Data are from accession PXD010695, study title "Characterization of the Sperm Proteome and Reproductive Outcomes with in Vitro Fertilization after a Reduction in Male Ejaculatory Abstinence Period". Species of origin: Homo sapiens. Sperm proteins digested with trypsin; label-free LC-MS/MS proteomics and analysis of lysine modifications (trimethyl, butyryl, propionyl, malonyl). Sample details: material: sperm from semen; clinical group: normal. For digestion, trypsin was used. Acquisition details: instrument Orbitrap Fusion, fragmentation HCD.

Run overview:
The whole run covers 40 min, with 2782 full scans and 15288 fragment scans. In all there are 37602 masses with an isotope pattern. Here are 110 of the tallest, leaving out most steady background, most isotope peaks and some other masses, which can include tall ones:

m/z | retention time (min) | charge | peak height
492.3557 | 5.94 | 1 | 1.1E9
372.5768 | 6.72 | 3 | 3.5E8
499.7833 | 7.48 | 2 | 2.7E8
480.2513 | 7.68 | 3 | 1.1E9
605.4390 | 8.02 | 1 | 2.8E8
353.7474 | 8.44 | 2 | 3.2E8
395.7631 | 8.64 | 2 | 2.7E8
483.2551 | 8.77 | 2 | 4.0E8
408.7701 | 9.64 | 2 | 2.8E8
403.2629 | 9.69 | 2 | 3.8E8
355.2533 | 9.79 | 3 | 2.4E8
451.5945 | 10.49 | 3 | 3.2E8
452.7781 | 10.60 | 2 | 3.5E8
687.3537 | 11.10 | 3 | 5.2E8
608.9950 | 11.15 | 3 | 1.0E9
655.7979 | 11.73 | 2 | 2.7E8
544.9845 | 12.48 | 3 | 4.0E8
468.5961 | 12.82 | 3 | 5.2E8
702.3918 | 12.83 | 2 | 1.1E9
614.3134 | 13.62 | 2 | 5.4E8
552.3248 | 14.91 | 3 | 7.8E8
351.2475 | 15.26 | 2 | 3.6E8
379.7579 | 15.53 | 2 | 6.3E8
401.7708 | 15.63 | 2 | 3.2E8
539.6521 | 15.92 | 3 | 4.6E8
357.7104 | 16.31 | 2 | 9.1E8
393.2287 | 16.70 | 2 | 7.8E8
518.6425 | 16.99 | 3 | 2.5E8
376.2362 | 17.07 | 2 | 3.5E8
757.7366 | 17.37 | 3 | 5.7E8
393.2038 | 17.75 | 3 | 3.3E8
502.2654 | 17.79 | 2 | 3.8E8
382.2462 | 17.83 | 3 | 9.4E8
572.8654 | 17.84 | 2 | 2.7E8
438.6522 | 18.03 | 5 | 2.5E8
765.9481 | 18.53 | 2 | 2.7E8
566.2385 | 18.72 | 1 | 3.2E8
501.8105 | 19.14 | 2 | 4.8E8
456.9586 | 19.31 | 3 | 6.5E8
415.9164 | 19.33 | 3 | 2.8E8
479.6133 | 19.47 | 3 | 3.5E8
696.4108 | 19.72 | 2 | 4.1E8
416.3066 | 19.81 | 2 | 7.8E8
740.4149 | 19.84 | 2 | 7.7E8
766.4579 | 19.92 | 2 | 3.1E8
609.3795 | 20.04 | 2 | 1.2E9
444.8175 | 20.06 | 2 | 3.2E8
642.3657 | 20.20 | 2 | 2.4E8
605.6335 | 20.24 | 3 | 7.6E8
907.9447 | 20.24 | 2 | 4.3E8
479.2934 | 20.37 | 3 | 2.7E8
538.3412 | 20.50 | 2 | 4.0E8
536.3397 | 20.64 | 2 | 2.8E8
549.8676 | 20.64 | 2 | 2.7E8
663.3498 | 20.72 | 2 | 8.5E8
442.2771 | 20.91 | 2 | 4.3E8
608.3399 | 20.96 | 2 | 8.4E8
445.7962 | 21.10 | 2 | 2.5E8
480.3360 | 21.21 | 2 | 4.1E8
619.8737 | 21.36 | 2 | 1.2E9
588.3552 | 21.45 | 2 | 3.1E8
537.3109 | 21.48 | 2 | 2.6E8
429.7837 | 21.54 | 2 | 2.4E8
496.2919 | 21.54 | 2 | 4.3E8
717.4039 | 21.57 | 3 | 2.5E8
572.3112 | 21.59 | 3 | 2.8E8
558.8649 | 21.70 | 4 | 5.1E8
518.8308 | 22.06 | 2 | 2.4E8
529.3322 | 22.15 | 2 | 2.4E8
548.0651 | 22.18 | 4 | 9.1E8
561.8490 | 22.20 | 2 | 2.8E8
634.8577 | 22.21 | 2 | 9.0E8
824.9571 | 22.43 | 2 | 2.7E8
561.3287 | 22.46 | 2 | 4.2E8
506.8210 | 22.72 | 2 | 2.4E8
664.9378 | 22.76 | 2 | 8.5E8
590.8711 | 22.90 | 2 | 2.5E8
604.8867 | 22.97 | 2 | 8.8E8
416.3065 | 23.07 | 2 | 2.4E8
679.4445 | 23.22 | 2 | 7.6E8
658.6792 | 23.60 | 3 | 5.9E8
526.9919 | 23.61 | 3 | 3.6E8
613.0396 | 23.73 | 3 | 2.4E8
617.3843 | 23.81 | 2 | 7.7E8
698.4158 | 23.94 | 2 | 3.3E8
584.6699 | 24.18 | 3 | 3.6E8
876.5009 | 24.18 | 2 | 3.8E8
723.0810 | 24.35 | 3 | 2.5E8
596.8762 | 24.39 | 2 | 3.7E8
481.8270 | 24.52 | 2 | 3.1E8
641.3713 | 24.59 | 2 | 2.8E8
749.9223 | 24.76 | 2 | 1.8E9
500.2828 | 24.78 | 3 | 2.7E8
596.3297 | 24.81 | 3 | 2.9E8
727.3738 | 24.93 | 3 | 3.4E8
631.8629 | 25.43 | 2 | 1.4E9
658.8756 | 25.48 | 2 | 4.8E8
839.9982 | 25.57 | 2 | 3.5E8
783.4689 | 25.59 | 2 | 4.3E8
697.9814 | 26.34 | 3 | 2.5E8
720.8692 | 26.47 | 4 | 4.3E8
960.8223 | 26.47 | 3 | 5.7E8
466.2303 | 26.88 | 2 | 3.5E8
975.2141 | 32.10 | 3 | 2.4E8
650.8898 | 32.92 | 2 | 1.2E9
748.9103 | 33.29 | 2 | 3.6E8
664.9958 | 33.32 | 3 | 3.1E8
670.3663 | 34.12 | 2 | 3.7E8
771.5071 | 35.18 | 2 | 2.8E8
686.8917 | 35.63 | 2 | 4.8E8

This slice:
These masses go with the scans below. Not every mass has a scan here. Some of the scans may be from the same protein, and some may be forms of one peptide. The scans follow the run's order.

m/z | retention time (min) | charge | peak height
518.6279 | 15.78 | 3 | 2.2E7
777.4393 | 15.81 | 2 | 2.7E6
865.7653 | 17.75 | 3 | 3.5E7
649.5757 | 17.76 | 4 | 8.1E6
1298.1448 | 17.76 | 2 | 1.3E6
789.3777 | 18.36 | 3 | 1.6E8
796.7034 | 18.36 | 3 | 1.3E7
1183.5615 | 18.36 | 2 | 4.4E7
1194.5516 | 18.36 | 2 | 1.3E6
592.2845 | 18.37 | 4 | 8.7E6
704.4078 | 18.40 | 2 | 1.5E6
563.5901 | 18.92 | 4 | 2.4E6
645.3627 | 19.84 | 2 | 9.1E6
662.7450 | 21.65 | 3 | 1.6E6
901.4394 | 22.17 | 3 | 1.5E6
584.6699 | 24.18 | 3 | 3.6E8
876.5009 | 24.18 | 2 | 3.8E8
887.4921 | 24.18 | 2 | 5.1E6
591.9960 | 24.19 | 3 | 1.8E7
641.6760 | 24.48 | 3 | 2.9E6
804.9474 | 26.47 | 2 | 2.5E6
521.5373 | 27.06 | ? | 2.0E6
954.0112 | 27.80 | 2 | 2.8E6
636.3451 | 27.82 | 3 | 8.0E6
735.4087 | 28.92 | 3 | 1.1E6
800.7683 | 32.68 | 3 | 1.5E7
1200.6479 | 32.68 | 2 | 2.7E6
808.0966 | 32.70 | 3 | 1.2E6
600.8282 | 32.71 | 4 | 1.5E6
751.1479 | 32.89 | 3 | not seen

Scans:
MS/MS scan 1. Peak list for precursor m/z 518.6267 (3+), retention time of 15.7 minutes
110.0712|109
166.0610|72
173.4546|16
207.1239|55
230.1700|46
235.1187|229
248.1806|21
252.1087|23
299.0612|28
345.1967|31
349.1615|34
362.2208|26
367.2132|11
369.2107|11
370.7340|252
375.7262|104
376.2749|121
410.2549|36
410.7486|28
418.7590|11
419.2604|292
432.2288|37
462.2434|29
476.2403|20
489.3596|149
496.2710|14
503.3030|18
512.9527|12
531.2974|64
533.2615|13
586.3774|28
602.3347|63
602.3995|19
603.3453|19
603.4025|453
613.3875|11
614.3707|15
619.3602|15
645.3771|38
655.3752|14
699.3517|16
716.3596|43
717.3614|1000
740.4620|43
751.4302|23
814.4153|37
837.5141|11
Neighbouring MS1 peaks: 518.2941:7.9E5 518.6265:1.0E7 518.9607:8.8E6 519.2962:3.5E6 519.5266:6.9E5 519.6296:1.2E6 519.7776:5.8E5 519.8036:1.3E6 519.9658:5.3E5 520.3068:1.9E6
Peak labels: 376.2749 y1 +K(tmt), 489.3596 y2 +L, 603.4025 y3 +N, 740.4620 y4 +H, 370.7340 y4 2+, 837.5141 y5 +P, 419.2604 y5 2+, 345.1967 b1 +(tmt)-D, 432.2288 b2 +S, 531.2974 b3 +V, 602.3347 b4 +A, 717.3614 b5 +D, 814.4153 b6 +P, 476.2403 b7 2+ +H, 533.2615 b8 2+ +N, 586.3774 y3-NH3, 362.2208 y4-NH3 2+, 410.7486 y5-NH3 2+, 699.3517 b5-H2O, 503.3030 a3, 512.9527 parent-NH3 3+, 207.1239 int PH-CO, 235.1187 int PH, 252.1087 int HN, 349.1615 int PHN, 462.2434 int PHNL, 110.0712 immonium H, 230.1700 whole tag
Shortlist: {"(tmt)-DSVADPHNLK(tmt)": "99%"}
Source protein: Oxaloacetate tautomerase FAHD2B, mitochondrial (FAHD2B, Q6P2I3) (or a close relative)

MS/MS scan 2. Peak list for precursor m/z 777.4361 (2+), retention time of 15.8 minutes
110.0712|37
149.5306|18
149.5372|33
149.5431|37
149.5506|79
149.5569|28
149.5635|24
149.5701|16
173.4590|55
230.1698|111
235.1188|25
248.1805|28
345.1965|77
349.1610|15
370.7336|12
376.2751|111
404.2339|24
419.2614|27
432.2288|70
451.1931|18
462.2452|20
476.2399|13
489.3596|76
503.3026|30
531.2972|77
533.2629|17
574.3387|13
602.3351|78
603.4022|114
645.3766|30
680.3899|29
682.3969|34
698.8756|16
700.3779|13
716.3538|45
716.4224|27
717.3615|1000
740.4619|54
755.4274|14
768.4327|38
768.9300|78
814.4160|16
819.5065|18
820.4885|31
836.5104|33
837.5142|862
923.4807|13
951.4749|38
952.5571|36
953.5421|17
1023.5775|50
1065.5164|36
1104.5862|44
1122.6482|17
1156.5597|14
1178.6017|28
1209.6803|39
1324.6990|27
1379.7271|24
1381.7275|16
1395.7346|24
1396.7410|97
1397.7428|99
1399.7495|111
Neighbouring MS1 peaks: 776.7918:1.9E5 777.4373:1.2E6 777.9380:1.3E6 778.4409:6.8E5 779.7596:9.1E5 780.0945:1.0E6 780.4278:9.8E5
Same neutral mass as scan 1, at another charge and at about the same time. Shared peaks include scan 1's b7 2+, b8 2+, y1, y2, y3, y4, y5 and y5 2+.
Peak labels: 376.2751 y1 +K(tmt), 489.3596 y2 +L, 603.4022 y3 +N, 740.4619 y4 +H, 837.5142 y5 +P, 419.2614 y5 2+, 1023.5775 y7 +AD, 1122.6482 y8 +V, 1209.6803 y9 +S, 345.1965 b1 +(tmt)-D, 432.2288 b2 +S, 531.2972 b3 +V, 602.3351 b4 +A, 717.3615 b5 +D, 814.4160 b6 +P, 951.4749 b7 +H, 476.2399 b7 2+, 1065.5164 b8 +N, 533.2629 b8 2+, 1178.6017 b9 +L, 820.4885 y5-NH3, 404.2339 a2, 503.3026 a3, 574.3387 a4, 923.4807 a7, 768.4327 parent-H2O 2+, 768.9300 parent-NH3 2+, 235.1188 int PH, 349.1610 int PHN, 462.2452 int PHNL, 110.0712 immonium H, 230.1698 whole tag
Shortlist: {"(tmt)-DSVADPHNLK(tmt)": "99%"}
Source protein: Oxaloacetate tautomerase FAHD2B, mitochondrial (FAHD2B, Q6P2I3) (or a close relative)

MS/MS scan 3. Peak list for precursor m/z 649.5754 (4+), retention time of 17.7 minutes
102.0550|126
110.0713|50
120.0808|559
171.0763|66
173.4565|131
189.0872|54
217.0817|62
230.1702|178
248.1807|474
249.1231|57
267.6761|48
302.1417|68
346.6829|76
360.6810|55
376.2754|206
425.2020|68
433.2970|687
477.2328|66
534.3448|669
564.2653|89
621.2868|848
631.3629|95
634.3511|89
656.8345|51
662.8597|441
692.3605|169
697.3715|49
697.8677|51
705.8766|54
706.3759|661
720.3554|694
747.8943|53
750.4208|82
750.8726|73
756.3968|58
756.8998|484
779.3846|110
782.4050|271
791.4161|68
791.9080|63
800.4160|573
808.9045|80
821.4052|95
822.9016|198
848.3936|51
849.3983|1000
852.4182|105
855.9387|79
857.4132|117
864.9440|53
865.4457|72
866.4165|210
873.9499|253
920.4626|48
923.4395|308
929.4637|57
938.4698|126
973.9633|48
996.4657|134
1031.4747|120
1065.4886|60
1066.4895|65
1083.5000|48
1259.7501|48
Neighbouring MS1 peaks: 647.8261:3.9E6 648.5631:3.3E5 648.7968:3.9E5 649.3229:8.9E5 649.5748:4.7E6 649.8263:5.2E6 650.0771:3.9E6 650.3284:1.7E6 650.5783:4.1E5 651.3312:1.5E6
Peak labels: 376.2754 y1 +K(tmt), 433.2970 y2 +G, 534.3448 y3 +T, 267.6761 y3 2+, 750.4208 y5 +TD, 706.3759 b4, 656.8345 b10 2+, 750.8726 b12 2+ +TS, 779.3846 b13 2+ +G, 822.9016 b14 2+ +S, 866.4165 b15 2+ +S, 923.4395 b16 2+ +N, 973.9633 b17 2+ +T, 1031.4747 b18 2+ +D, 631.3629 y4-H2O, 857.4132 b15-H2O 2+, 102.0550 immonium E, 120.0808 immonium F
Shortlist: {"TK(tmt)SC(cam)SGVEFSTSGSSNTDTGK(tmt)": "90%"}
Source protein: Non-selective voltage-gated ion channel VDAC2 (VDAC2, P45880)

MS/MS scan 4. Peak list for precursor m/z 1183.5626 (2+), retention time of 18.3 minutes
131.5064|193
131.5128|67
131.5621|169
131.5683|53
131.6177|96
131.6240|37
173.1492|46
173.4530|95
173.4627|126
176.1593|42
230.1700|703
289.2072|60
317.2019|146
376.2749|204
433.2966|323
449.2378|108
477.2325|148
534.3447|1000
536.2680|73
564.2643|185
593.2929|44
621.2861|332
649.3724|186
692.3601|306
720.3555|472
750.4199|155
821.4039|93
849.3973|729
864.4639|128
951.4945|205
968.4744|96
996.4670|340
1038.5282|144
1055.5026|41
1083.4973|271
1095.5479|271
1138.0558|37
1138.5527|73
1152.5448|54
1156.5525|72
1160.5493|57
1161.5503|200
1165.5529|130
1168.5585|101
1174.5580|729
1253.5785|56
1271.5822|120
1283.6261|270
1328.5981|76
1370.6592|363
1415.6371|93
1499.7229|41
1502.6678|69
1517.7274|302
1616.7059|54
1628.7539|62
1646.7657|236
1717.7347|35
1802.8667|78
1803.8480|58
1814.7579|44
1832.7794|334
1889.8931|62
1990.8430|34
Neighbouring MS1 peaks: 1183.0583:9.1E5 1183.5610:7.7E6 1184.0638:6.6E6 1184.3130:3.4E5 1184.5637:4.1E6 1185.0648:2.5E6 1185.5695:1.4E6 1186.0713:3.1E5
Relative to scan 3, this peptide measures about 229.16 Da lighter. Shared peaks include that scan's y1, y2, y3 and y5.
Peak labels: 376.2749 y1 +K(tmt), 433.2966 y2 +G, 534.3447 y3 +T, 649.3724 y4 +D, 750.4199 y5 +T, 864.4639 y6 +N, 951.4945 y7 +S, 1038.5282 y8 +S, 1095.5479 y9 +G, 1283.6261 y11 +TS, 1370.6592 y12 +S, 1517.7274 y13 +F, 1646.7657 y14 +E, 1802.8667 y16 +GV, 1889.8931 y17 +S, 317.2019 b1 +(tmt)-S, 477.2325 b2 +C(cam), 564.2643 b3 +S, 621.2861 b4 +G, 720.3555 b5 +V, 849.3973 b6 +E, 996.4670 b7 +F, 1083.4973 b8 +S, 1271.5822 b10 +TS, 1328.5981 b11 +G, 1415.6371 b12 +S, 1502.6678 b13 +S, 1616.7059 b14 +N, 1832.7794 b16 +TD, 1990.8430 b18 +TG, 1165.5529 y10-NH3, 1499.7229 y13-H2O, 1628.7539 y14-H2O, 1814.7579 b16-H2O, 289.2072 a1, 449.2378 a2, 536.2680 a3, 593.2929 a4, 692.3601 a5, 821.4039 a6, 968.4744 a7, 1055.5026 a8, 1174.5580 parent-H2O 2+, 230.1700 whole tag
Shortlist: {"(tmt)-SC(cam)SGVEFSTSGSSNTDTGK(tmt)": "99%"}
Source protein: Non-selective voltage-gated ion channel VDAC2 (VDAC2, P45880)

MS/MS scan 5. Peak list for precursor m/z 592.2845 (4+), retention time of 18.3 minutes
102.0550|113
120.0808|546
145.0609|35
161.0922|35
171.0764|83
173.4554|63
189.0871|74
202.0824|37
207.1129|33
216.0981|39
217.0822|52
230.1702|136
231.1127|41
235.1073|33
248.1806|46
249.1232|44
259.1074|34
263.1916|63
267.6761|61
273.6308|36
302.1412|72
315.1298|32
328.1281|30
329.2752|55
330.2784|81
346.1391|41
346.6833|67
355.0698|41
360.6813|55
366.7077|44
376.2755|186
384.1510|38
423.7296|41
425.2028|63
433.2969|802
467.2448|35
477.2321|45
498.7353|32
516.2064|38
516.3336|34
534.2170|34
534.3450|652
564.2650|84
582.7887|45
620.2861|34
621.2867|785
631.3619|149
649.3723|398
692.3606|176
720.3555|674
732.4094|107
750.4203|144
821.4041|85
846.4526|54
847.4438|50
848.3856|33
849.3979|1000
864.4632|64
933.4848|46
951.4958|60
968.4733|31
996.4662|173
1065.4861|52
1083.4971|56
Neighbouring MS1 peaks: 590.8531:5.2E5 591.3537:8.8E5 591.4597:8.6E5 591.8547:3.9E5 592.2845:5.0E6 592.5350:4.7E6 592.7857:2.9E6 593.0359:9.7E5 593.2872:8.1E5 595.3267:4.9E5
Same neutral mass as scan 4, in a different charge state and at about the same time. Shared peaks include scan 4's b8, y1, y2, y3, y4, y5, y6 and y7.
Peak labels: 376.2755 y1 +K(tmt), 433.2969 y2 +G, 534.3450 y3 +T, 267.6761 y3 2+, 649.3723 y4 +D, 750.4203 y5 +T, 864.4632 y6 +N, 951.4958 y7 +S, 477.2321 b2 +(tmt)-SC(cam), 564.2650 b3 +S, 621.2867 b4 +G, 720.3555 b5 +V, 849.3979 b6 +E, 996.4662 b7 +F, 1083.4971 b8 +S, 516.3336 y3-H2O, 631.3619 y4-H2O, 732.4094 y5-H2O, 366.7077 y5-H2O 2+, 846.4526 y6-H2O, 847.4438 y6-NH3, 423.7296 y6-H2O 2+, 933.4848 y7-H2O, 467.2448 y7-H2O 2+, 582.7887 y10-H2O 2+, 1065.4861 b8-H2O, 692.3606 a5, 821.4041 a6, 968.4733 a7, 145.0609 int SG, 161.0922 int ST-CO, 171.0764 int ST-H2O, 189.0871 int ST, 202.0824 int SN, 207.1129 int FS-CO, 216.0981 int NT, 217.0822 int TD, 235.1073 int FS, 102.0550 immonium E, 120.0808 immonium F, 230.1702 whole tag
Shortlist: {"(tmt)-SC(cam)SGVEFSTSGSSNTDTGK(tmt)": "99%"}
Source protein: Non-selective voltage-gated ion channel VDAC2 (VDAC2, P45880)

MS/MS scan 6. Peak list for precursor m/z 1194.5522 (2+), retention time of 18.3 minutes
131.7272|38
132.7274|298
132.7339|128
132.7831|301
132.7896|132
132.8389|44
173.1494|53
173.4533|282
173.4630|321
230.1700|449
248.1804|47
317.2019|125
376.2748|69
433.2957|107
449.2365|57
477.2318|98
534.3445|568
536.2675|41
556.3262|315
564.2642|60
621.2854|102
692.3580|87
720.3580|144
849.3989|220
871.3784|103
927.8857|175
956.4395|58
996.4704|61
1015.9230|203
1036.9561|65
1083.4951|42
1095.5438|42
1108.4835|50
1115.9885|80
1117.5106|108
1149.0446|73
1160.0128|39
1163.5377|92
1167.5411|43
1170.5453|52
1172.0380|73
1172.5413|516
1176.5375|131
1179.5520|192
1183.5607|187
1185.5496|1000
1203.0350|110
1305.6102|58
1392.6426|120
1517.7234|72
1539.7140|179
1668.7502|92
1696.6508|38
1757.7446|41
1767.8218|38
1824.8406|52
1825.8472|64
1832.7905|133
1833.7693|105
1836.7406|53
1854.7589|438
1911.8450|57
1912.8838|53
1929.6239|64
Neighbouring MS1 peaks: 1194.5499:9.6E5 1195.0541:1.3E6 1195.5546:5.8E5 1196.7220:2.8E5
Relative to scan 4, the neutral mass is about 21.98 Da heavier. Recurring here: scan 4's b4, b5, b6, b7, b8, y1, y2 and y3. Shifted by that mass: that scan's b16 to 1854.7589, y11 to 1305.6102, y12 to 1392.6426, y13 to 1539.7140, y14 to 1668.7502.
Peak labels: 376.2748 y1 +K(tmt), 433.2957 y2 +G, 534.3445 y3 +T, 1305.6102 y11, 1392.6426 y12 +S, 1539.7140 y13 +F, 1668.7502 y14 +E, 1767.8218 y15 +V, 1824.8406 y16 +G, 956.4395 y17 2+ +S, 317.2019 b1 +(tmt)-S, 477.2318 b2 +C(cam), 564.2642 b3 +S, 621.2854 b4 +G, 720.3580 b5 +V, 849.3989 b6 +E, 996.4704 b7 +F, 1083.4951 b8 +S, 1854.7589 b16, 1836.7406 b16-H2O, 449.2365 a2, 536.2675 a3, 692.3580 a5, 1185.5496 parent-H2O 2+, 230.1700 whole tag, 1825.8472 y16 isotope
Shortlist: {"(tmt)-SC(cam)SGVEFSTSGSSNTDTGK(tmt) + a sodium ion in place of a proton (+21.982 Da) (site open)": "90%"}
Source protein: Non-selective voltage-gated ion channel VDAC2 (VDAC2, P45880)

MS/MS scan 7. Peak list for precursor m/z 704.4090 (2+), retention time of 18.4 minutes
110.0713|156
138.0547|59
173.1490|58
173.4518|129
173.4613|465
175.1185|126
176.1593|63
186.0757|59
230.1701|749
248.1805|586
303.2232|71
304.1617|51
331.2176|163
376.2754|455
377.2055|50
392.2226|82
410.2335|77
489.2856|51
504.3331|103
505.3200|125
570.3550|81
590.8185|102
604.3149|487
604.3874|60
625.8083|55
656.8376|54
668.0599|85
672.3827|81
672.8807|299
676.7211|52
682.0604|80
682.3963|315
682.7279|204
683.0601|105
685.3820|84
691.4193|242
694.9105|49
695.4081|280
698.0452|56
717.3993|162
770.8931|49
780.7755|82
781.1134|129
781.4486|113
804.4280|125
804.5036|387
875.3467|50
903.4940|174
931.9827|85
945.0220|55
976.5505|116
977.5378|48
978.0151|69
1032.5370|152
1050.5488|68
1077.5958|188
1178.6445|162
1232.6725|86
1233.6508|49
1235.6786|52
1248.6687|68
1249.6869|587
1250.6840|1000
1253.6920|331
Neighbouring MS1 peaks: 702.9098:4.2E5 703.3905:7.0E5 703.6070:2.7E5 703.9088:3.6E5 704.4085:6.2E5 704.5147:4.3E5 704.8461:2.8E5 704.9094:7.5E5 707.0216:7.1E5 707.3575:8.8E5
Peak labels: 376.2754 y1 +K(tmt), 505.3200 y2 +E, 604.3874 y3 +V, 691.4193 y4 +S, 804.5036 y5 +I, 976.5505 y7 +GD, 1077.5958 y8 +T, 331.2176 b1 +(tmt)-T, 489.2856 b3 +TG, 604.3149 b4 +D, 717.3993 b5 +I, 804.4280 b6 +S, 903.4940 b7 +V, 1032.5370 b8 +E, 303.2232 a1, 695.4081 parent-H2O 2+, 230.1701 whole tag
Shortlist: {"(tmt)-TTGDISVEK(tmt)": "99%"}
Source protein: Serine/threonine-protein kinase N1 (PKN1, Q16512)

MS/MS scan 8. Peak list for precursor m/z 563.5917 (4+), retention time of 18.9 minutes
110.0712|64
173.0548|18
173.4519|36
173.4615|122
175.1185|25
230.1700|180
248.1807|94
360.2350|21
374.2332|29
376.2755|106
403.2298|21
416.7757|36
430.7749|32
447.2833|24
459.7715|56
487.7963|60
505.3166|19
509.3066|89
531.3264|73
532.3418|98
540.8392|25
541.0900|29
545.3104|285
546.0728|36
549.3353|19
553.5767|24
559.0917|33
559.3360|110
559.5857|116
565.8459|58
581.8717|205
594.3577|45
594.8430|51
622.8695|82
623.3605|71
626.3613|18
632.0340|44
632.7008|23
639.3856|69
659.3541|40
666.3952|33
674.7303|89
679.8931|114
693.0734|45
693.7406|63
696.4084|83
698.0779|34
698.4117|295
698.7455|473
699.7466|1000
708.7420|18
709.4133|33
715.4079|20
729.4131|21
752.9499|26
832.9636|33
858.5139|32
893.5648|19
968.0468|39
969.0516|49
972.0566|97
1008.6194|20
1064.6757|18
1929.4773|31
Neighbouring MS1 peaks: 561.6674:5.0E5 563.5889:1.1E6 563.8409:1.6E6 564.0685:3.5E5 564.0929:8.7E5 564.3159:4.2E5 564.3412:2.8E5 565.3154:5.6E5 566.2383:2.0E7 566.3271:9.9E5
Peak labels: 376.2755 y1 +K(tmt), 893.5648 y3 +C(cam)K(tmt), 447.2833 y3 2+, 532.3418 y5 2+ +GI, 581.8717 y6 2+ +V, 639.3856 y7 2+ +D, 696.4084 y8 2+ +N, 752.9499 y9 2+ +L, 832.9636 y10 2+ +C(cam), 374.2332 b2 2+ +(tmt)-K(tmt)C(cam), 430.7749 b3 2+ +L, 487.7963 b4 2+ +N, 545.3104 b5 2+ +D, 594.8430 b6 2+ +V, 623.3605 b7 2+ +G, 679.8931 b8 2+ +I, 559.0917 parent-H2O 4+, 559.3360 parent-NH3 4+, 230.1700 whole tag, 559.5857 parent-NH3 4+ isotope
Shortlist: {"(tmt)-K(tmt)C(cam)LNDVGIC(cam)K(tmt)K(tmt)": "99%"}
Source protein: Beta-defensin 126 (DEFB126, Q9BYW3)

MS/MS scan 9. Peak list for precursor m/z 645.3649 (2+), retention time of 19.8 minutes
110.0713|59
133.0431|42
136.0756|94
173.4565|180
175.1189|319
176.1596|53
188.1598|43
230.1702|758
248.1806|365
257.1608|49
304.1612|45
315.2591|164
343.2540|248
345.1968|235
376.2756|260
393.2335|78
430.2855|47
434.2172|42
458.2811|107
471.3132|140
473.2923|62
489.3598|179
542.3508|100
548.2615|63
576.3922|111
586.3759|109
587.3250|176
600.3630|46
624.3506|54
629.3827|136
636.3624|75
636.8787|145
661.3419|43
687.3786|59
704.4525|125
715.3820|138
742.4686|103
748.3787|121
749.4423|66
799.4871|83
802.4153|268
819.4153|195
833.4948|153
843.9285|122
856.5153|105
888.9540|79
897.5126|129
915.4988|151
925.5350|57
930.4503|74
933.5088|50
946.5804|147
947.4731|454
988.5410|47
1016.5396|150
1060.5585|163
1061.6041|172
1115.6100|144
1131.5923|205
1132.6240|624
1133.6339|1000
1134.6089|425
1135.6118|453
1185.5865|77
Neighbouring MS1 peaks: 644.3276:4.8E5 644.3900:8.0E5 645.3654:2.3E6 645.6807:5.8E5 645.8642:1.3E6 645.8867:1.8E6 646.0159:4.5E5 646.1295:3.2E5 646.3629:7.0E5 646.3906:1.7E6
Peak labels: 175.1189 y1 +R, 434.2172 y3 +C(cam)V, 548.2615 y5 +GG, 661.3419 y6 +L, 748.3787 y7 +S, 819.4153 y8 +A, 947.4731 y9 +Q, 343.2540 b1 +(tmt)-I, 471.3132 b2 +Q, 542.3508 b3 +A, 629.3827 b4 +S, 742.4686 b5 +L, 799.4871 b6 +G, 856.5153 b7 +G, 1016.5396 b8 +C(cam), 1115.6100 b9 +V, 257.1608 y2-NH3, 930.4503 y9-NH3, 315.2591 a1, 988.5410 a8, 636.3624 parent-H2O 2+, 133.0431 immonium C(cam), 230.1702 whole tag
Shortlist: {"(tmt)-IQASLGGC(cam)VR": "99%"}
Source protein: Long-chain-fatty-acid--CoA ligase 6 (ACSL6, Q9UKU0)

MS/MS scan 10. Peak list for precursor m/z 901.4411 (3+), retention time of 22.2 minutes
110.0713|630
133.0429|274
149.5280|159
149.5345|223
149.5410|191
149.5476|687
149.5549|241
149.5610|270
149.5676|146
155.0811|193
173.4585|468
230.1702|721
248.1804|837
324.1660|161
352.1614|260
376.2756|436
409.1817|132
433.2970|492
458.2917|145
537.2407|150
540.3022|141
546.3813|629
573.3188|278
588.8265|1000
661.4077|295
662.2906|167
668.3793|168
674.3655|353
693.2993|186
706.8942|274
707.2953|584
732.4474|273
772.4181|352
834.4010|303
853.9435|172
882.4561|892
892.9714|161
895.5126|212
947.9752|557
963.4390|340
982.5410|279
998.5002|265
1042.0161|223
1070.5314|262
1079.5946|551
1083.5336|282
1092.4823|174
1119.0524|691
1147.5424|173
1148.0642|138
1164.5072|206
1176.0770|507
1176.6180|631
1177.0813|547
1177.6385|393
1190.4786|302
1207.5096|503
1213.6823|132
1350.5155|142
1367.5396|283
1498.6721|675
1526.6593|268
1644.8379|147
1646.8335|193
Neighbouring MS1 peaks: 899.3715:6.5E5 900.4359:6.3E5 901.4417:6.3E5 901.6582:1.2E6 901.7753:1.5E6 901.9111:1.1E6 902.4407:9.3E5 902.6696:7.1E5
Peak labels: 376.2756 y1 +K(tmt), 433.2970 y2 +G, 546.3813 y3 +L, 661.4077 y4 +D, 732.4474 y5 +A, 895.5126 y6 +Y, 982.5410 y7 +S, 1079.5946 y8 +P, 540.3022 y8 2+, 588.8265 y9 2+ +P, 1083.5336 y17 2+, 1176.0770 y19 2+ +GQ, 352.1614 b3 +(ac)-ATH, 409.1817 b4 +G, 537.2407 b5 +Q, 707.2953 b12 2+, 1526.6593 b13 +I, 324.1660 a3, 1498.6721 a13, 110.0713 immonium H, 133.0429 immonium C(cam), 230.1702 whole tag
Shortlist: {"(ac)-ATHGQTC(cam)ARPMC(cam)IPPSYADLGK(tmt)": "99%"}
Source protein: Non-selective voltage-gated ion channel VDAC2 (VDAC2, P45880)

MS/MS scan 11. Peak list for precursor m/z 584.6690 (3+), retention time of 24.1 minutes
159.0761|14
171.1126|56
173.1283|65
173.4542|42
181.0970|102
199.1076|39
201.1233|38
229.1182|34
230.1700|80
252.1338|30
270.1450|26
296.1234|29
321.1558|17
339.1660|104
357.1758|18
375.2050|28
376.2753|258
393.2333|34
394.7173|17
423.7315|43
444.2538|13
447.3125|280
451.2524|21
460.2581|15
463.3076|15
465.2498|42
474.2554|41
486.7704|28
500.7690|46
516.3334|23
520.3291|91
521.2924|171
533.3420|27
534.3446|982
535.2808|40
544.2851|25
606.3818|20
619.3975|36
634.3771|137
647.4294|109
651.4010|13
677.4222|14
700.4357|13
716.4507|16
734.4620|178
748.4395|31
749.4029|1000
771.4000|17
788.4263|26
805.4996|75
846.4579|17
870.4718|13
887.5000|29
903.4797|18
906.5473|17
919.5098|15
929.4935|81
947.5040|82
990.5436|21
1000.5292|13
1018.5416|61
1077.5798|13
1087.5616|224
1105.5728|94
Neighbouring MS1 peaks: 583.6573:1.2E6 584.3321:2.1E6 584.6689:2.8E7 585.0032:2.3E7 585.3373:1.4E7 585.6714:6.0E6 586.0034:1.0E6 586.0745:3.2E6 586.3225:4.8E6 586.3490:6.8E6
Peak labels: 376.2753 y1 +K(tmt), 447.3125 y2 +A, 534.3446 y3 +S, 647.4294 y4 +I, 734.4620 y5 +S, 805.4996 y6 +A, 906.5473 y7 +T, 393.2333 b1 +(tmt)-Y, 521.2924 b2 +Q, 634.3771 b3 +L, 749.4029 b4 +D, 846.4579 b5 +P, 947.5040 b6 +T, 1018.5416 b7 +A, 1105.5728 b8 +S, 516.3334 y3-H2O, 716.4507 y5-H2O, 929.4935 b6-H2O, 1000.5292 b7-H2O, 1087.5616 b8-H2O, 606.3818 a3, 919.5098 a6, 990.5436 a7, 1077.5798 a8, 159.0761 int AS, 171.1126 int PT-CO, 173.1283 int SI-CO, 181.0970 int PT-H2O, 199.1076 int PT, 201.1233 int SI, 229.1182 int LD, 252.1338 int PTA-H2O, 270.1450 int PTA, 357.1758 int QLD, 230.1700 whole tag
Shortlist: {"(tmt)-YQLDPTASISAK(tmt)": "99%"}
Source protein: Non-selective voltage-gated ion channel VDAC2 (VDAC2, P45880)

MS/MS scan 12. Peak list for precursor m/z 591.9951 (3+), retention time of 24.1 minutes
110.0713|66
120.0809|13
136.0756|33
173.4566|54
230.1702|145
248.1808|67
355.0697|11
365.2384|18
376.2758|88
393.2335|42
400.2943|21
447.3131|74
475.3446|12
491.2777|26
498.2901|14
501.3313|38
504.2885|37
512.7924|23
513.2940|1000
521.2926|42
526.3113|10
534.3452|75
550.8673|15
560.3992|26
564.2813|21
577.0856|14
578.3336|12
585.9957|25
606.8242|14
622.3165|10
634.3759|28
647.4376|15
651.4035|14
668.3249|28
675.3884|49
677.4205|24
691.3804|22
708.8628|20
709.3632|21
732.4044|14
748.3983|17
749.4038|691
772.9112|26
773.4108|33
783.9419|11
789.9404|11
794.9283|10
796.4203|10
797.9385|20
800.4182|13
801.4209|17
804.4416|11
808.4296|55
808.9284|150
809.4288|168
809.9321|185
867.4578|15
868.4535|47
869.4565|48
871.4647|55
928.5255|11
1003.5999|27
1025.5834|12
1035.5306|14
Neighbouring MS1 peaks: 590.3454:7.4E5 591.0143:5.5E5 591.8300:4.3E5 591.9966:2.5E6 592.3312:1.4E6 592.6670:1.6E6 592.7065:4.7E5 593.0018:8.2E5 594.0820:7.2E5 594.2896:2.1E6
Peak labels: -
Shortlist: no confident match

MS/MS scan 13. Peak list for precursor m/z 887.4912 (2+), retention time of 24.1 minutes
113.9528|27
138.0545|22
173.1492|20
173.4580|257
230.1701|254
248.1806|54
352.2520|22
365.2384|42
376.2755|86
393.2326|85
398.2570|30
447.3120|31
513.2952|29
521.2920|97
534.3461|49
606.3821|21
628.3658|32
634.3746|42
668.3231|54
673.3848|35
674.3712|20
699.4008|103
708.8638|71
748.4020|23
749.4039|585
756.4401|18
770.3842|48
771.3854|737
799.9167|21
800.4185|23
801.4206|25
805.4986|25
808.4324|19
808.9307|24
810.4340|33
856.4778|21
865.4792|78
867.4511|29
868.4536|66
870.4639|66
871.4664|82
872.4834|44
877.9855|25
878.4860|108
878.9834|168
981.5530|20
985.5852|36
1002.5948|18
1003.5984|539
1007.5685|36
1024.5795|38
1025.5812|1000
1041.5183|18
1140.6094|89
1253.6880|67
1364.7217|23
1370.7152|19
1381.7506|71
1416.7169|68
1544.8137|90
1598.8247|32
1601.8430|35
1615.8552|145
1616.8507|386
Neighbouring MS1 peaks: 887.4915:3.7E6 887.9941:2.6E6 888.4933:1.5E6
Compared with scan 11, this peptide measures about 21.98 Da heavier. The peaks in common include scan 11's b1, b2, b3, y1, y2, y3 and y6. Moved by the same mass: scan 11's b4 to 771.3854.
Peak labels: 376.2755 y1 +K(tmt), 447.3120 y2 +A, 534.3461 y3 +S, 805.4986 y6 +ASI, 1003.5984 y8 +PT, 1140.6094 y9 +D(na), 1253.6880 y10 +L, 1381.7506 y11 +Q, 393.2326 b1 +(tmt)-Y, 521.2920 b2 +Q, 634.3746 b3 +L, 771.3854 b4 +D(na), 985.5852 y8-H2O, 1364.7217 y11-NH3, 365.2384 a1, 606.3821 a3, 878.4860 parent-H2O 2+, 878.9834 parent-NH3 2+, 230.1701 whole tag
Shortlist: {"(tmt)-YQLDPTASISAK(tmt) plus a sodium ion in place of a proton (+21.982 Da), site not determined": "90%"}
Source protein: Non-selective voltage-gated ion channel VDAC2 (VDAC2, P45880)

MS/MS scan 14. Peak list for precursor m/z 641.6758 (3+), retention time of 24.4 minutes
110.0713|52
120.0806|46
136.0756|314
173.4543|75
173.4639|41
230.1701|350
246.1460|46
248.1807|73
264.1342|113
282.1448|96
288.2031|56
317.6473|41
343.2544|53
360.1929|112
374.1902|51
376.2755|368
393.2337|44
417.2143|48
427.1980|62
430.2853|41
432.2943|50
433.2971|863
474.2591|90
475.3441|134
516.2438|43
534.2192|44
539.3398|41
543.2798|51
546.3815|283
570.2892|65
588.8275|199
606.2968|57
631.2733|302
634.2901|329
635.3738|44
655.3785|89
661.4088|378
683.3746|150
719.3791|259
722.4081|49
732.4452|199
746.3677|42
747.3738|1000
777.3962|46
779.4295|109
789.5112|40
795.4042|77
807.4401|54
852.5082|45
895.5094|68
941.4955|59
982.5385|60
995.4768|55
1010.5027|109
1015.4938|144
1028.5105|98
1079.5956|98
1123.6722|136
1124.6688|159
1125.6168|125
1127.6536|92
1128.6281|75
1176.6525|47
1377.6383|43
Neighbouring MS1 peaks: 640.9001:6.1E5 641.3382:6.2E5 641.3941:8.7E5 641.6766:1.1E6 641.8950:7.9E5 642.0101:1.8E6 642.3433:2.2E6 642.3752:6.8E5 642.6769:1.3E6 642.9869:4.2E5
Relative to scan 10, this peptide measures about 779.30 Da lighter. The peaks in common include that scan's y2, y3, y4, y5, y6, y7, y8 and y9 2+. Moved by the same mass: that scan's b13 to 747.3738 (b4 here).
Peak labels: 376.2755 y1 +K(tmt), 433.2971 y2 +G, 546.3815 y3 +L, 661.4088 y4 +D, 732.4452 y5 +A, 895.5094 y6 +Y, 982.5385 y7 +S, 1079.5956 y8 +P, 1176.6525 y9 +P, 588.8275 y9 2+, 474.2591 b2 +(tmt)-PM(ox), 634.2901 b3 +C(cam), 747.3738 b4 +I, 1028.5105 b7 +PPS, 1377.6383 b10 +YAD, 570.2892 b3-CH4SO, 683.3746 b4-CH4SO, 1010.5027 b7-H2O, 606.2968 a3, 719.3791 a4, 264.1342 int PPS-H2O, 282.1448 int PPS, 516.2438 int PPSYA, 534.2192 int PSYAD, 631.2733 int PPSYAD, 136.0756 immonium Y, 230.1701 whole tag
Shortlist: {"(tmt)-PM(ox)C(cam)IPPSYADLGK(tmt)": "95%"}
Source protein: Non-selective voltage-gated ion channel VDAC2 (VDAC2, P45880)

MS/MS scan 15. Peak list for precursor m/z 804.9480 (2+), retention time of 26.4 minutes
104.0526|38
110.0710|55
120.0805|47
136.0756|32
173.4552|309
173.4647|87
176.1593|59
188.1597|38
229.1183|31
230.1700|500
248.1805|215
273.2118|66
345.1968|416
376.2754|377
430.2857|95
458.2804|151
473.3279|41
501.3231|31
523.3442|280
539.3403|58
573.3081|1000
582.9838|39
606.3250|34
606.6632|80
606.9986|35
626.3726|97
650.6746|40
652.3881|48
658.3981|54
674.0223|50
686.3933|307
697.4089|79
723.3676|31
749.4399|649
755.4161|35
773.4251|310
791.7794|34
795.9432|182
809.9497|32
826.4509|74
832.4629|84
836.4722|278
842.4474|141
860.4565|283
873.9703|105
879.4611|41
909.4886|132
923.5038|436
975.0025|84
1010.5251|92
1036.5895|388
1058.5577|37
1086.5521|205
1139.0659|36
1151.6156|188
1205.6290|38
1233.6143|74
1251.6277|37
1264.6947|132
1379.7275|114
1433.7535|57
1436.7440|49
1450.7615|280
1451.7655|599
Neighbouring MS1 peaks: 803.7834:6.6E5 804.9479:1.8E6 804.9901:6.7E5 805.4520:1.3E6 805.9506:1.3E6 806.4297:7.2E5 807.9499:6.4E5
Peak labels: 376.2754 y1 +K(tmt), 523.3442 y2 +F, 652.3881 y3 +E, 749.4399 y4 +P, 836.4722 y5 +S, 923.5038 y6 +S, 1036.5895 y7 +I, 1151.6156 y8 +D, 1264.6947 y9 +I, 345.1968 b1 +(tmt)-D, 458.2804 b2 +I, 573.3081 b3 +D, 686.3933 b4 +I, 773.4251 b5 +S, 860.4565 b6 +S, 1086.5521 b8 +PE, 1233.6143 b9 +F, 755.4161 b5-H2O, 842.4474 b6-H2O, 430.2857 a2, 658.3981 a4, 832.4629 a6, 1058.5577 a8, 1205.6290 a9, 795.9432 parent-H2O 2+, 229.1183 int ID, 120.0805 immonium F, 230.1700 whole tag
Shortlist: {"(tmt)-DIDISSPEFK(tmt)": "99%"}
Source protein: Neuroblast differentiation-associated protein AHNAK (AHNAK, Q09666)

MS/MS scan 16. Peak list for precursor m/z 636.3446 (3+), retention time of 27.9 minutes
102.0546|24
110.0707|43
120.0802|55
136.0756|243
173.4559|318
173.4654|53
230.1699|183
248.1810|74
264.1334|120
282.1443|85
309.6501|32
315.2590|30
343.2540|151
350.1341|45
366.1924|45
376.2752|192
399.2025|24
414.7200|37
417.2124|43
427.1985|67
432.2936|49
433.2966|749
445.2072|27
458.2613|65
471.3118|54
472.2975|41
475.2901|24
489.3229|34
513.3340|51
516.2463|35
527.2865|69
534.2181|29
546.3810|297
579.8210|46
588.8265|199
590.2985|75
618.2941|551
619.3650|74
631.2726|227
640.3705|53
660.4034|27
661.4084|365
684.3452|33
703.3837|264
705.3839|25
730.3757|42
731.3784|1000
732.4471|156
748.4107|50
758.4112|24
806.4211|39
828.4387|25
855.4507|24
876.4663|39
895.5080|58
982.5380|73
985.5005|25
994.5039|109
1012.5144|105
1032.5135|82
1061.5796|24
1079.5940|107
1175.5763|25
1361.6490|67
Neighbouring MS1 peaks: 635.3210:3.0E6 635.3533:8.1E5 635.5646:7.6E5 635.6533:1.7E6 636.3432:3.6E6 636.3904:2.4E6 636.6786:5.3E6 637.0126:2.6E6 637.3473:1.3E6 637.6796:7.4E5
Compared with scan 14, the neutral mass is about 15.99 Da lighter. Recurring here: that scan's y2, y3, y4, y5, y6, y7, y8 and y9 2+. Shifted by that mass: scan 14's b2 to 458.2613, b3 to 618.2941, b4 to 731.3784, b7 to 1012.5144, b10 to 1361.6490.
Peak labels: 376.2752 y1 +K(tmt), 433.2966 y2 +G, 546.3810 y3 +L, 661.4084 y4 +D, 732.4471 y5 +A, 895.5080 y6 +Y, 982.5380 y7 +S, 1079.5940 y8 +P, 588.8265 y9 2+ +P, 458.2613 b2 +(tmt)-PM, 618.2941 b3 +C(cam), 731.3784 b4 +I, 828.4387 b5 +P, 1012.5144 b7 +PS, 1175.5763 b8 +Y, 1361.6490 b10 +AD, 1061.5796 y8-H2O, 579.8210 y9-H2O 2+, 994.5039 b7-H2O, 590.2985 a3, 703.3837 a4, 264.1334 int PPS-H2O, 282.1443 int PPS, 350.1341 int YAD, 445.2072 int PPSY, 516.2463 int PPSYA, 534.2181 int PSYAD, 631.2726 int PPSYAD, 136.0756 immonium Y, 230.1699 whole tag
Shortlist: {"(tmt)-PMC(cam)IPPSYADLGK(tmt)": "99%"}
Source protein: Non-selective voltage-gated ion channel VDAC2 (VDAC2, P45880)

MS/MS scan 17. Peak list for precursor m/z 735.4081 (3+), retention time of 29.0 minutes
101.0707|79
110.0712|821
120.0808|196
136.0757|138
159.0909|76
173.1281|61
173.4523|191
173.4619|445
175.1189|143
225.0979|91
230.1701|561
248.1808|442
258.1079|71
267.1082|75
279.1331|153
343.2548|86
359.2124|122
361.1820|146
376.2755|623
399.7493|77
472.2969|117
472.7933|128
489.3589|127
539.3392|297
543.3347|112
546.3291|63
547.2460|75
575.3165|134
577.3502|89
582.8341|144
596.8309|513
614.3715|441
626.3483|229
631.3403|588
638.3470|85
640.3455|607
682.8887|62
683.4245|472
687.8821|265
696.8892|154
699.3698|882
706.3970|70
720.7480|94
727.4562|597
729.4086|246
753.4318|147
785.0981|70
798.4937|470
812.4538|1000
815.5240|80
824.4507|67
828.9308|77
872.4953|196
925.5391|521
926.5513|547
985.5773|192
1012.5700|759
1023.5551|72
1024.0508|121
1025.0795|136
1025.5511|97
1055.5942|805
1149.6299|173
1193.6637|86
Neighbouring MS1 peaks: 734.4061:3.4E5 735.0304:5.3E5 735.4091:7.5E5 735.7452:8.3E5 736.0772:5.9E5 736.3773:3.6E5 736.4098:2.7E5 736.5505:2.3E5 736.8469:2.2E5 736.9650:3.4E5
Peak labels: 376.2755 y1 +K(tmt), 539.3392 y2 +Y, 699.3698 y3 +C(cam), 812.4538 y4 +L, 925.5391 y5 +I, 1012.5700 y6 +S, 1149.6299 y7 +H, 575.3165 y7 2+, 359.2124 b1 +(tmt)-E, 472.2969 b2 +L, 543.3347 b3 +A, 614.3715 b4 +A, 727.4562 b5 +L, 798.4937 b6 +A, 926.5513 b7 +Q, 1055.5942 b8 +E, 596.8309 b9 2+ +H, 640.3455 b10 2+ +S, 696.8892 b11 2+ +I, 753.4318 b12 2+ +L, 631.3403 b10-H2O 2+, 687.8821 b11-H2O 2+, 729.4086 parent-H2O 3+, 225.0979 int HS, 258.1079 int QE, 267.1082 int EH, 101.0707 immonium Q, 110.0712 immonium H, 136.0757 immonium Y, 230.1701 whole tag
Shortlist: {"(tmt)-ELAALAQEHSILC(cam)YK(tmt)": "99%"}
Source protein: FHF complex subunit HOOK-interacting protein 1A (FHIP1A, Q05DH4)

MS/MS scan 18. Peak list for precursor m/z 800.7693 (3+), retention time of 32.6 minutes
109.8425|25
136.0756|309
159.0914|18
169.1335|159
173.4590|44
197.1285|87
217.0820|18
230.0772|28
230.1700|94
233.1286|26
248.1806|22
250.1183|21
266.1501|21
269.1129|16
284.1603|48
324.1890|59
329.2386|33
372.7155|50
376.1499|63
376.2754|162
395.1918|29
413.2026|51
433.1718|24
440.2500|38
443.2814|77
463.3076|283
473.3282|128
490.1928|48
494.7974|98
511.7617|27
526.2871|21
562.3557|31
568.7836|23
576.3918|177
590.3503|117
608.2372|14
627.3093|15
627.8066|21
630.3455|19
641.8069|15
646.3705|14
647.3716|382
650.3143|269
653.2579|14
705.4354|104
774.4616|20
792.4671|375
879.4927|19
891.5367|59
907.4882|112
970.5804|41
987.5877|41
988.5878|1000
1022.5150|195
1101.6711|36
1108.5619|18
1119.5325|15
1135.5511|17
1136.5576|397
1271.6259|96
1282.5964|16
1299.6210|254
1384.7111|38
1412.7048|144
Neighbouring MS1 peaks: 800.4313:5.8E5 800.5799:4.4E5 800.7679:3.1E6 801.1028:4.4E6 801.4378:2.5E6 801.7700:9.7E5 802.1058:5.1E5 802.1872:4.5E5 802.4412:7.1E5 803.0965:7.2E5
Peak labels: 376.2754 y1 +K(tmt), 463.3076 y2 +S, 576.3918 y3 +L, 705.4354 y4 +E, 792.4671 y5 +S, 891.5367 y6 +V, 988.5878 y7 +P, 494.7974 y7 2+, 1101.6711 y8 +I, 329.2386 b1 +(tmt)-V, 443.2814 b2 +N, 590.3503 b3 +F, 647.3716 b4 +G, 907.4882 b6 +PY, 1022.5150 b7 +D, 1136.5576 b8 +N, 1299.6210 b9 +Y, 1412.7048 b10 +I, 774.4616 y5-H2O, 970.5804 y7-H2O, 630.3455 b4-NH3, 1119.5325 b8-NH3, 1282.5964 b9-NH3, 562.3557 a3, 879.4927 a6, 1108.5619 a8, 1271.6259 a9, 1384.7111 a10, 169.1335 int PV-CO, 197.1285 int PV, 217.0820 int SE, 230.0772 int DN, 266.1501 int PVS-H2O, 284.1603 int PVS, 376.1499 int PYD, 413.2026 int PVSE, 433.1718 int GPYD, 490.1928 int PYDN, 526.2871 int PVSEL, 653.2579 int PYDNY, 136.0756 immonium Y, 230.1700 whole tag
Shortlist: {"(tmt)-VNFGPYDNYIPVSELSK(tmt)": "99%"}
Source protein: Cylicin-2 (CYLC2, Q14093)

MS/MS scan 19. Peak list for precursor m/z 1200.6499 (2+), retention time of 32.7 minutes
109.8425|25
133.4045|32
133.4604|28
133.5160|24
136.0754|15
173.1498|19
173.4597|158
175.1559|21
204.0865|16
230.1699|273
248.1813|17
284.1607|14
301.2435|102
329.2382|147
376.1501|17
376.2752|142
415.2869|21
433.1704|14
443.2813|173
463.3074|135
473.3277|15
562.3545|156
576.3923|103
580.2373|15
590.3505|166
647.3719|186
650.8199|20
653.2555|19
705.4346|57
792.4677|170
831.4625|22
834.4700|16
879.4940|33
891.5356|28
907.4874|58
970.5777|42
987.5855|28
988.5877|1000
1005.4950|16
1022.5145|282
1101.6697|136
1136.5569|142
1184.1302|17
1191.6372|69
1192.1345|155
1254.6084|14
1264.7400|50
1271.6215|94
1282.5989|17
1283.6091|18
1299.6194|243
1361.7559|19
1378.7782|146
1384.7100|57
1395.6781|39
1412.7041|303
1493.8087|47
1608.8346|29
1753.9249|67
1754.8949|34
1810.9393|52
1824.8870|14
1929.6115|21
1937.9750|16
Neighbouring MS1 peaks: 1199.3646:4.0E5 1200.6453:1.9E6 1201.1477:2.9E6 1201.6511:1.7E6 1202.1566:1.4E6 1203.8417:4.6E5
The same neutral mass as scan 18, in a different charge state and at about the same time. Recurring here: that scan's y1, y2, y3, y4, y5, y6, y7 and y8.
Peak labels: 376.2752 y1 +K(tmt), 463.3074 y2 +S, 576.3923 y3 +L, 705.4346 y4 +E, 792.4677 y5 +S, 891.5356 y6 +V, 988.5877 y7 +P, 1101.6697 y8 +I, 1264.7400 y9 +Y, 1378.7782 y10 +N, 1493.8087 y11 +D, 1753.9249 y13 +PY, 1810.9393 y14 +G, 329.2382 b1 +(tmt)-V, 443.2813 b2 +N, 590.3505 b3 +F, 647.3719 b4 +G, 907.4874 b6 +PY, 1022.5145 b7 +D, 1136.5569 b8 +N, 1299.6194 b9 +Y, 1412.7041 b10 +I, 1608.8346 b12 +PV, 1824.8870 b14 +SE, 1937.9750 b15 +L, 970.5777 y7-H2O, 1361.7559 y10-NH3, 1005.4950 b7-NH3, 1282.5989 b9-NH3, 1395.6781 b10-NH3, 301.2435 a1, 415.2869 a2, 562.3545 a3, 879.4940 a6, 1271.6215 a9, 1384.7100 a10, 1191.6372 parent-H2O 2+, 1192.1345 parent-NH3 2+, 284.1607 int PVS, 376.1501 int PYD, 433.1704 int GPYD, 653.2555 int PYDNY, 136.0754 immonium Y, 230.1699 whole tag, 1283.6091 b9-NH3 isotope
Shortlist: {"(tmt)-VNFGPYDNYIPVSELSK(tmt)": "99%"}
Source protein: Cylicin-2 (CYLC2, Q14093)

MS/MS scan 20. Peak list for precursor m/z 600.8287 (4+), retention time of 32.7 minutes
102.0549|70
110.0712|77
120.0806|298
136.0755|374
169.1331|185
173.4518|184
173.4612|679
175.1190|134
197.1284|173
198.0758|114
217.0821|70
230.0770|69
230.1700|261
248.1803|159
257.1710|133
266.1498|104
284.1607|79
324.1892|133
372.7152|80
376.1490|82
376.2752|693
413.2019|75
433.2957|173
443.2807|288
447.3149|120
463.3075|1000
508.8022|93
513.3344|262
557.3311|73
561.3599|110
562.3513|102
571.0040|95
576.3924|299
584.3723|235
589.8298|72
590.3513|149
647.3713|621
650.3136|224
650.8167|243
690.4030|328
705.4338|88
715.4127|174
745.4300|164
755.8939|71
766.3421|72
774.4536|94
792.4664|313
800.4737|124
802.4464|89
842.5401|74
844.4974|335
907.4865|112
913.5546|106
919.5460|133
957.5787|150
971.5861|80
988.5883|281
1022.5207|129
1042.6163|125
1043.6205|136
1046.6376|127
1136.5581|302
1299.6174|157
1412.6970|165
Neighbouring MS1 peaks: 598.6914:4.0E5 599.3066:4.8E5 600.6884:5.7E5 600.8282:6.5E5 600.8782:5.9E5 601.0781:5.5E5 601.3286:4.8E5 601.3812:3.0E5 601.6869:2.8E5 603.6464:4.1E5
The same neutral mass as scan 18, at another charge and at about the same time. The peaks in common include that scan's b9, b10, y1, y2, y3, y4, y5 and y7.
Peak labels: 376.2752 y1 +K(tmt), 463.3075 y2 +S, 576.3924 y3 +L, 705.4338 y4 +E, 792.4664 y5 +S, 988.5883 y7 +PV, 443.2807 b2 +(tmt)-VN, 590.3513 b3 +F, 647.3713 b4 +G, 907.4865 b6 +PY, 1022.5207 b7 +D, 1136.5581 b8 +N, 1299.6174 b9 +Y, 1412.6970 b10 +I, 774.4536 y5-H2O, 562.3513 a3, 169.1331 int PV-CO, 197.1284 int PV, 217.0821 int SE, 230.0770 int DN, 266.1498 int PVS-H2O, 284.1607 int PVS, 376.1490 int PYD, 413.2019 int PVSE, 766.3421 int PYDNYI, 102.0549 immonium E, 120.0806 immonium F, 136.0755 immonium Y, 230.1700 whole tag
Shortlist: {"(tmt)-VNFGPYDNYIPVSELSK(tmt)": "99%"}
Source protein: Cylicin-2 (CYLC2, Q14093)

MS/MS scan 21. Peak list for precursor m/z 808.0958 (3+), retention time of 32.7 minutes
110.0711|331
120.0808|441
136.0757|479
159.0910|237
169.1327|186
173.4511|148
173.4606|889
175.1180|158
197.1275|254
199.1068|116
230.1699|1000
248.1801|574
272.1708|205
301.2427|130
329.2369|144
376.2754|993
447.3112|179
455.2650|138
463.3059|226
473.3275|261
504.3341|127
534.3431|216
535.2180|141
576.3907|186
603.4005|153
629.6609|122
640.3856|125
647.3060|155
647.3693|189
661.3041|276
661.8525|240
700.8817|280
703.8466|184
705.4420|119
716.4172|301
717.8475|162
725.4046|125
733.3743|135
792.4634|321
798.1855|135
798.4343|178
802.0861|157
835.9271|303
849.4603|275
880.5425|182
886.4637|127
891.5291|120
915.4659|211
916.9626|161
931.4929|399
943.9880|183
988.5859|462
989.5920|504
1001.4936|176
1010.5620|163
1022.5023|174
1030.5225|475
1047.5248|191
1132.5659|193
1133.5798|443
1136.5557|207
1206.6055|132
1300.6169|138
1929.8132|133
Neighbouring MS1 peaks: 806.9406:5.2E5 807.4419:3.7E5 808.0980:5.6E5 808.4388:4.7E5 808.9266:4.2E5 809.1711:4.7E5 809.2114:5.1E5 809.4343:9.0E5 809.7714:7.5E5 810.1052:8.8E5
Peak labels: -
Shortlist: no confident match

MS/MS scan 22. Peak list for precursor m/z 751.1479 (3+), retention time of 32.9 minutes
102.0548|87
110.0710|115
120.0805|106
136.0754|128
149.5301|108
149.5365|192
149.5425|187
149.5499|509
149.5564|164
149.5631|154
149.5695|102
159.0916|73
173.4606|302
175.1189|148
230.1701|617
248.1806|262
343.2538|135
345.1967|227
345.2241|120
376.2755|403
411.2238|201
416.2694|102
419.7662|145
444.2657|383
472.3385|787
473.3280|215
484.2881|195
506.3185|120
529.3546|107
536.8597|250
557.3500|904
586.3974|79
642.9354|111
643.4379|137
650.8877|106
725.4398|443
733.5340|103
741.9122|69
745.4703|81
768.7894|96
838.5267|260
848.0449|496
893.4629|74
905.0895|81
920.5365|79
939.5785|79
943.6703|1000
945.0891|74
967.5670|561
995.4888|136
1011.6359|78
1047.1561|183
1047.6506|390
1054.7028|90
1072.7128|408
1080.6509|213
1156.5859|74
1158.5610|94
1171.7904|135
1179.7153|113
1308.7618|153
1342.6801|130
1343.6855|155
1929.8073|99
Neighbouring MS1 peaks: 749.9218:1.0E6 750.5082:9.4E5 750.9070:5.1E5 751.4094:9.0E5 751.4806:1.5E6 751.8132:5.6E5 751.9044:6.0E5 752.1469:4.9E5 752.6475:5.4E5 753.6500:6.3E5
Peak labels: 376.2755 y1 +K(tmt), 733.5340 y2 +K(tmt), 943.6703 y4 +PI, 472.3385 y4 2+, 1072.7128 y5 +E, 536.8597 y5 2+, 1171.7904 y6 +V, 586.3974 y6 2+, 642.9354 y7 2+ +L, 848.0449 y11 2+, 1054.7028 y5-H2O, 411.2238 int PALE, 102.0548 immonium E, 230.1701 whole tag, 643.4379 y7 2+ isotope
Shortlist: {"(tmt)-NVIPALELVEPIK(tmt)K(tmt) at M+1": "80%"}

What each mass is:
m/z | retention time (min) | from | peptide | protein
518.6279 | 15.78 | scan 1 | (tmt)-DSVADPHNLK(tmt) | FAHD2B (or a close relative)
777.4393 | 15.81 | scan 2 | (tmt)-DSVADPHNLK(tmt) | FAHD2B (or a close relative)
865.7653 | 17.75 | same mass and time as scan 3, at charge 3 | TK(tmt)SC(cam)SGVEFSTSGSSNTDTGK(tmt) | VDAC2
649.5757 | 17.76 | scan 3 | TK(tmt)SC(cam)SGVEFSTSGSSNTDTGK(tmt) | VDAC2
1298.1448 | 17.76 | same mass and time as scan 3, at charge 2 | TK(tmt)SC(cam)SGVEFSTSGSSNTDTGK(tmt) | VDAC2
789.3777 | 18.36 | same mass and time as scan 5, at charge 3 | (tmt)-SC(cam)SGVEFSTSGSSNTDTGK(tmt) | VDAC2
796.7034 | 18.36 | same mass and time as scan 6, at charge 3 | (tmt)-SC(cam)SGVEFSTSGSSNTDTGK(tmt) plus a sodium ion in place of a proton (+21.982 Da), site not determined | VDAC2
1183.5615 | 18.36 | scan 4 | (tmt)-SC(cam)SGVEFSTSGSSNTDTGK(tmt) | VDAC2
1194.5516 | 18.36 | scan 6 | (tmt)-SC(cam)SGVEFSTSGSSNTDTGK(tmt) and a sodium ion in place of a proton (+21.982 Da), position not fixed by the fragments | VDAC2
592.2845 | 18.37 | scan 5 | (tmt)-SC(cam)SGVEFSTSGSSNTDTGK(tmt) | VDAC2
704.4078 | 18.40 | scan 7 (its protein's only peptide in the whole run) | (tmt)-TTGDISVEK(tmt) | PKN1 (rests on one peptide)
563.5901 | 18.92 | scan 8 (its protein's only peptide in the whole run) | (tmt)-K(tmt)C(cam)LNDVGIC(cam)K(tmt)K(tmt) | DEFB126 (rests on one peptide)
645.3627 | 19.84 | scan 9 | (tmt)-IQASLGGC(cam)VR | ACSL6
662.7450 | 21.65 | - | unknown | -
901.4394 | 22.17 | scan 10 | (ac)-ATHGQTC(cam)ARPMC(cam)IPPSYADLGK(tmt) | VDAC2
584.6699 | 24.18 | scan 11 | (tmt)-YQLDPTASISAK(tmt) | VDAC2
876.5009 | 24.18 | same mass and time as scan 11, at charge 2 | (tmt)-YQLDPTASISAK(tmt) | VDAC2
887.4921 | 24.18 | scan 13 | (tmt)-YQLDPTASISAK(tmt) plus a sodium ion in place of a proton (+21.982 Da), site not determined | VDAC2
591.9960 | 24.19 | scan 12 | unknown | -
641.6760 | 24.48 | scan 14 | (tmt)-PM(ox)C(cam)IPPSYADLGK(tmt) | VDAC2
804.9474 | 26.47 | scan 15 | (tmt)-DIDISSPEFK(tmt) | AHNAK
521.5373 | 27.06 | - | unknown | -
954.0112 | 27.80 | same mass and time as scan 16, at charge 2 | (tmt)-PMC(cam)IPPSYADLGK(tmt) | VDAC2
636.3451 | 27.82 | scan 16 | (tmt)-PMC(cam)IPPSYADLGK(tmt) | VDAC2
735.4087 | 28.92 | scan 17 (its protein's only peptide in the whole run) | (tmt)-ELAALAQEHSILC(cam)YK(tmt) | FHIP1A (rests on one peptide)
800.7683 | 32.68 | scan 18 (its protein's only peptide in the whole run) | (tmt)-VNFGPYDNYIPVSELSK(tmt) | CYLC2 (rests on one peptide)
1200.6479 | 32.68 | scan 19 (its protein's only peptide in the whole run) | (tmt)-VNFGPYDNYIPVSELSK(tmt) | CYLC2 (rests on one peptide)
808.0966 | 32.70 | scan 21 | unknown | -
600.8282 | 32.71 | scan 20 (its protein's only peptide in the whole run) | (tmt)-VNFGPYDNYIPVSELSK(tmt) | CYLC2 (rests on one peptide)
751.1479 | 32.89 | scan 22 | (tmt)-NVIPALELVEPIK(tmt)K(tmt) at M+1 (uncertain) | -

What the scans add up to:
- Scans 3, 4, 5, 6, 10, 11, 13, 14 and 16: 5 peptides of Non-selective voltage-gated ion channel VDAC2 (VDAC2, P45880). These scans cover residues 2-23, 44-64 and 236-247 of its 294 residues.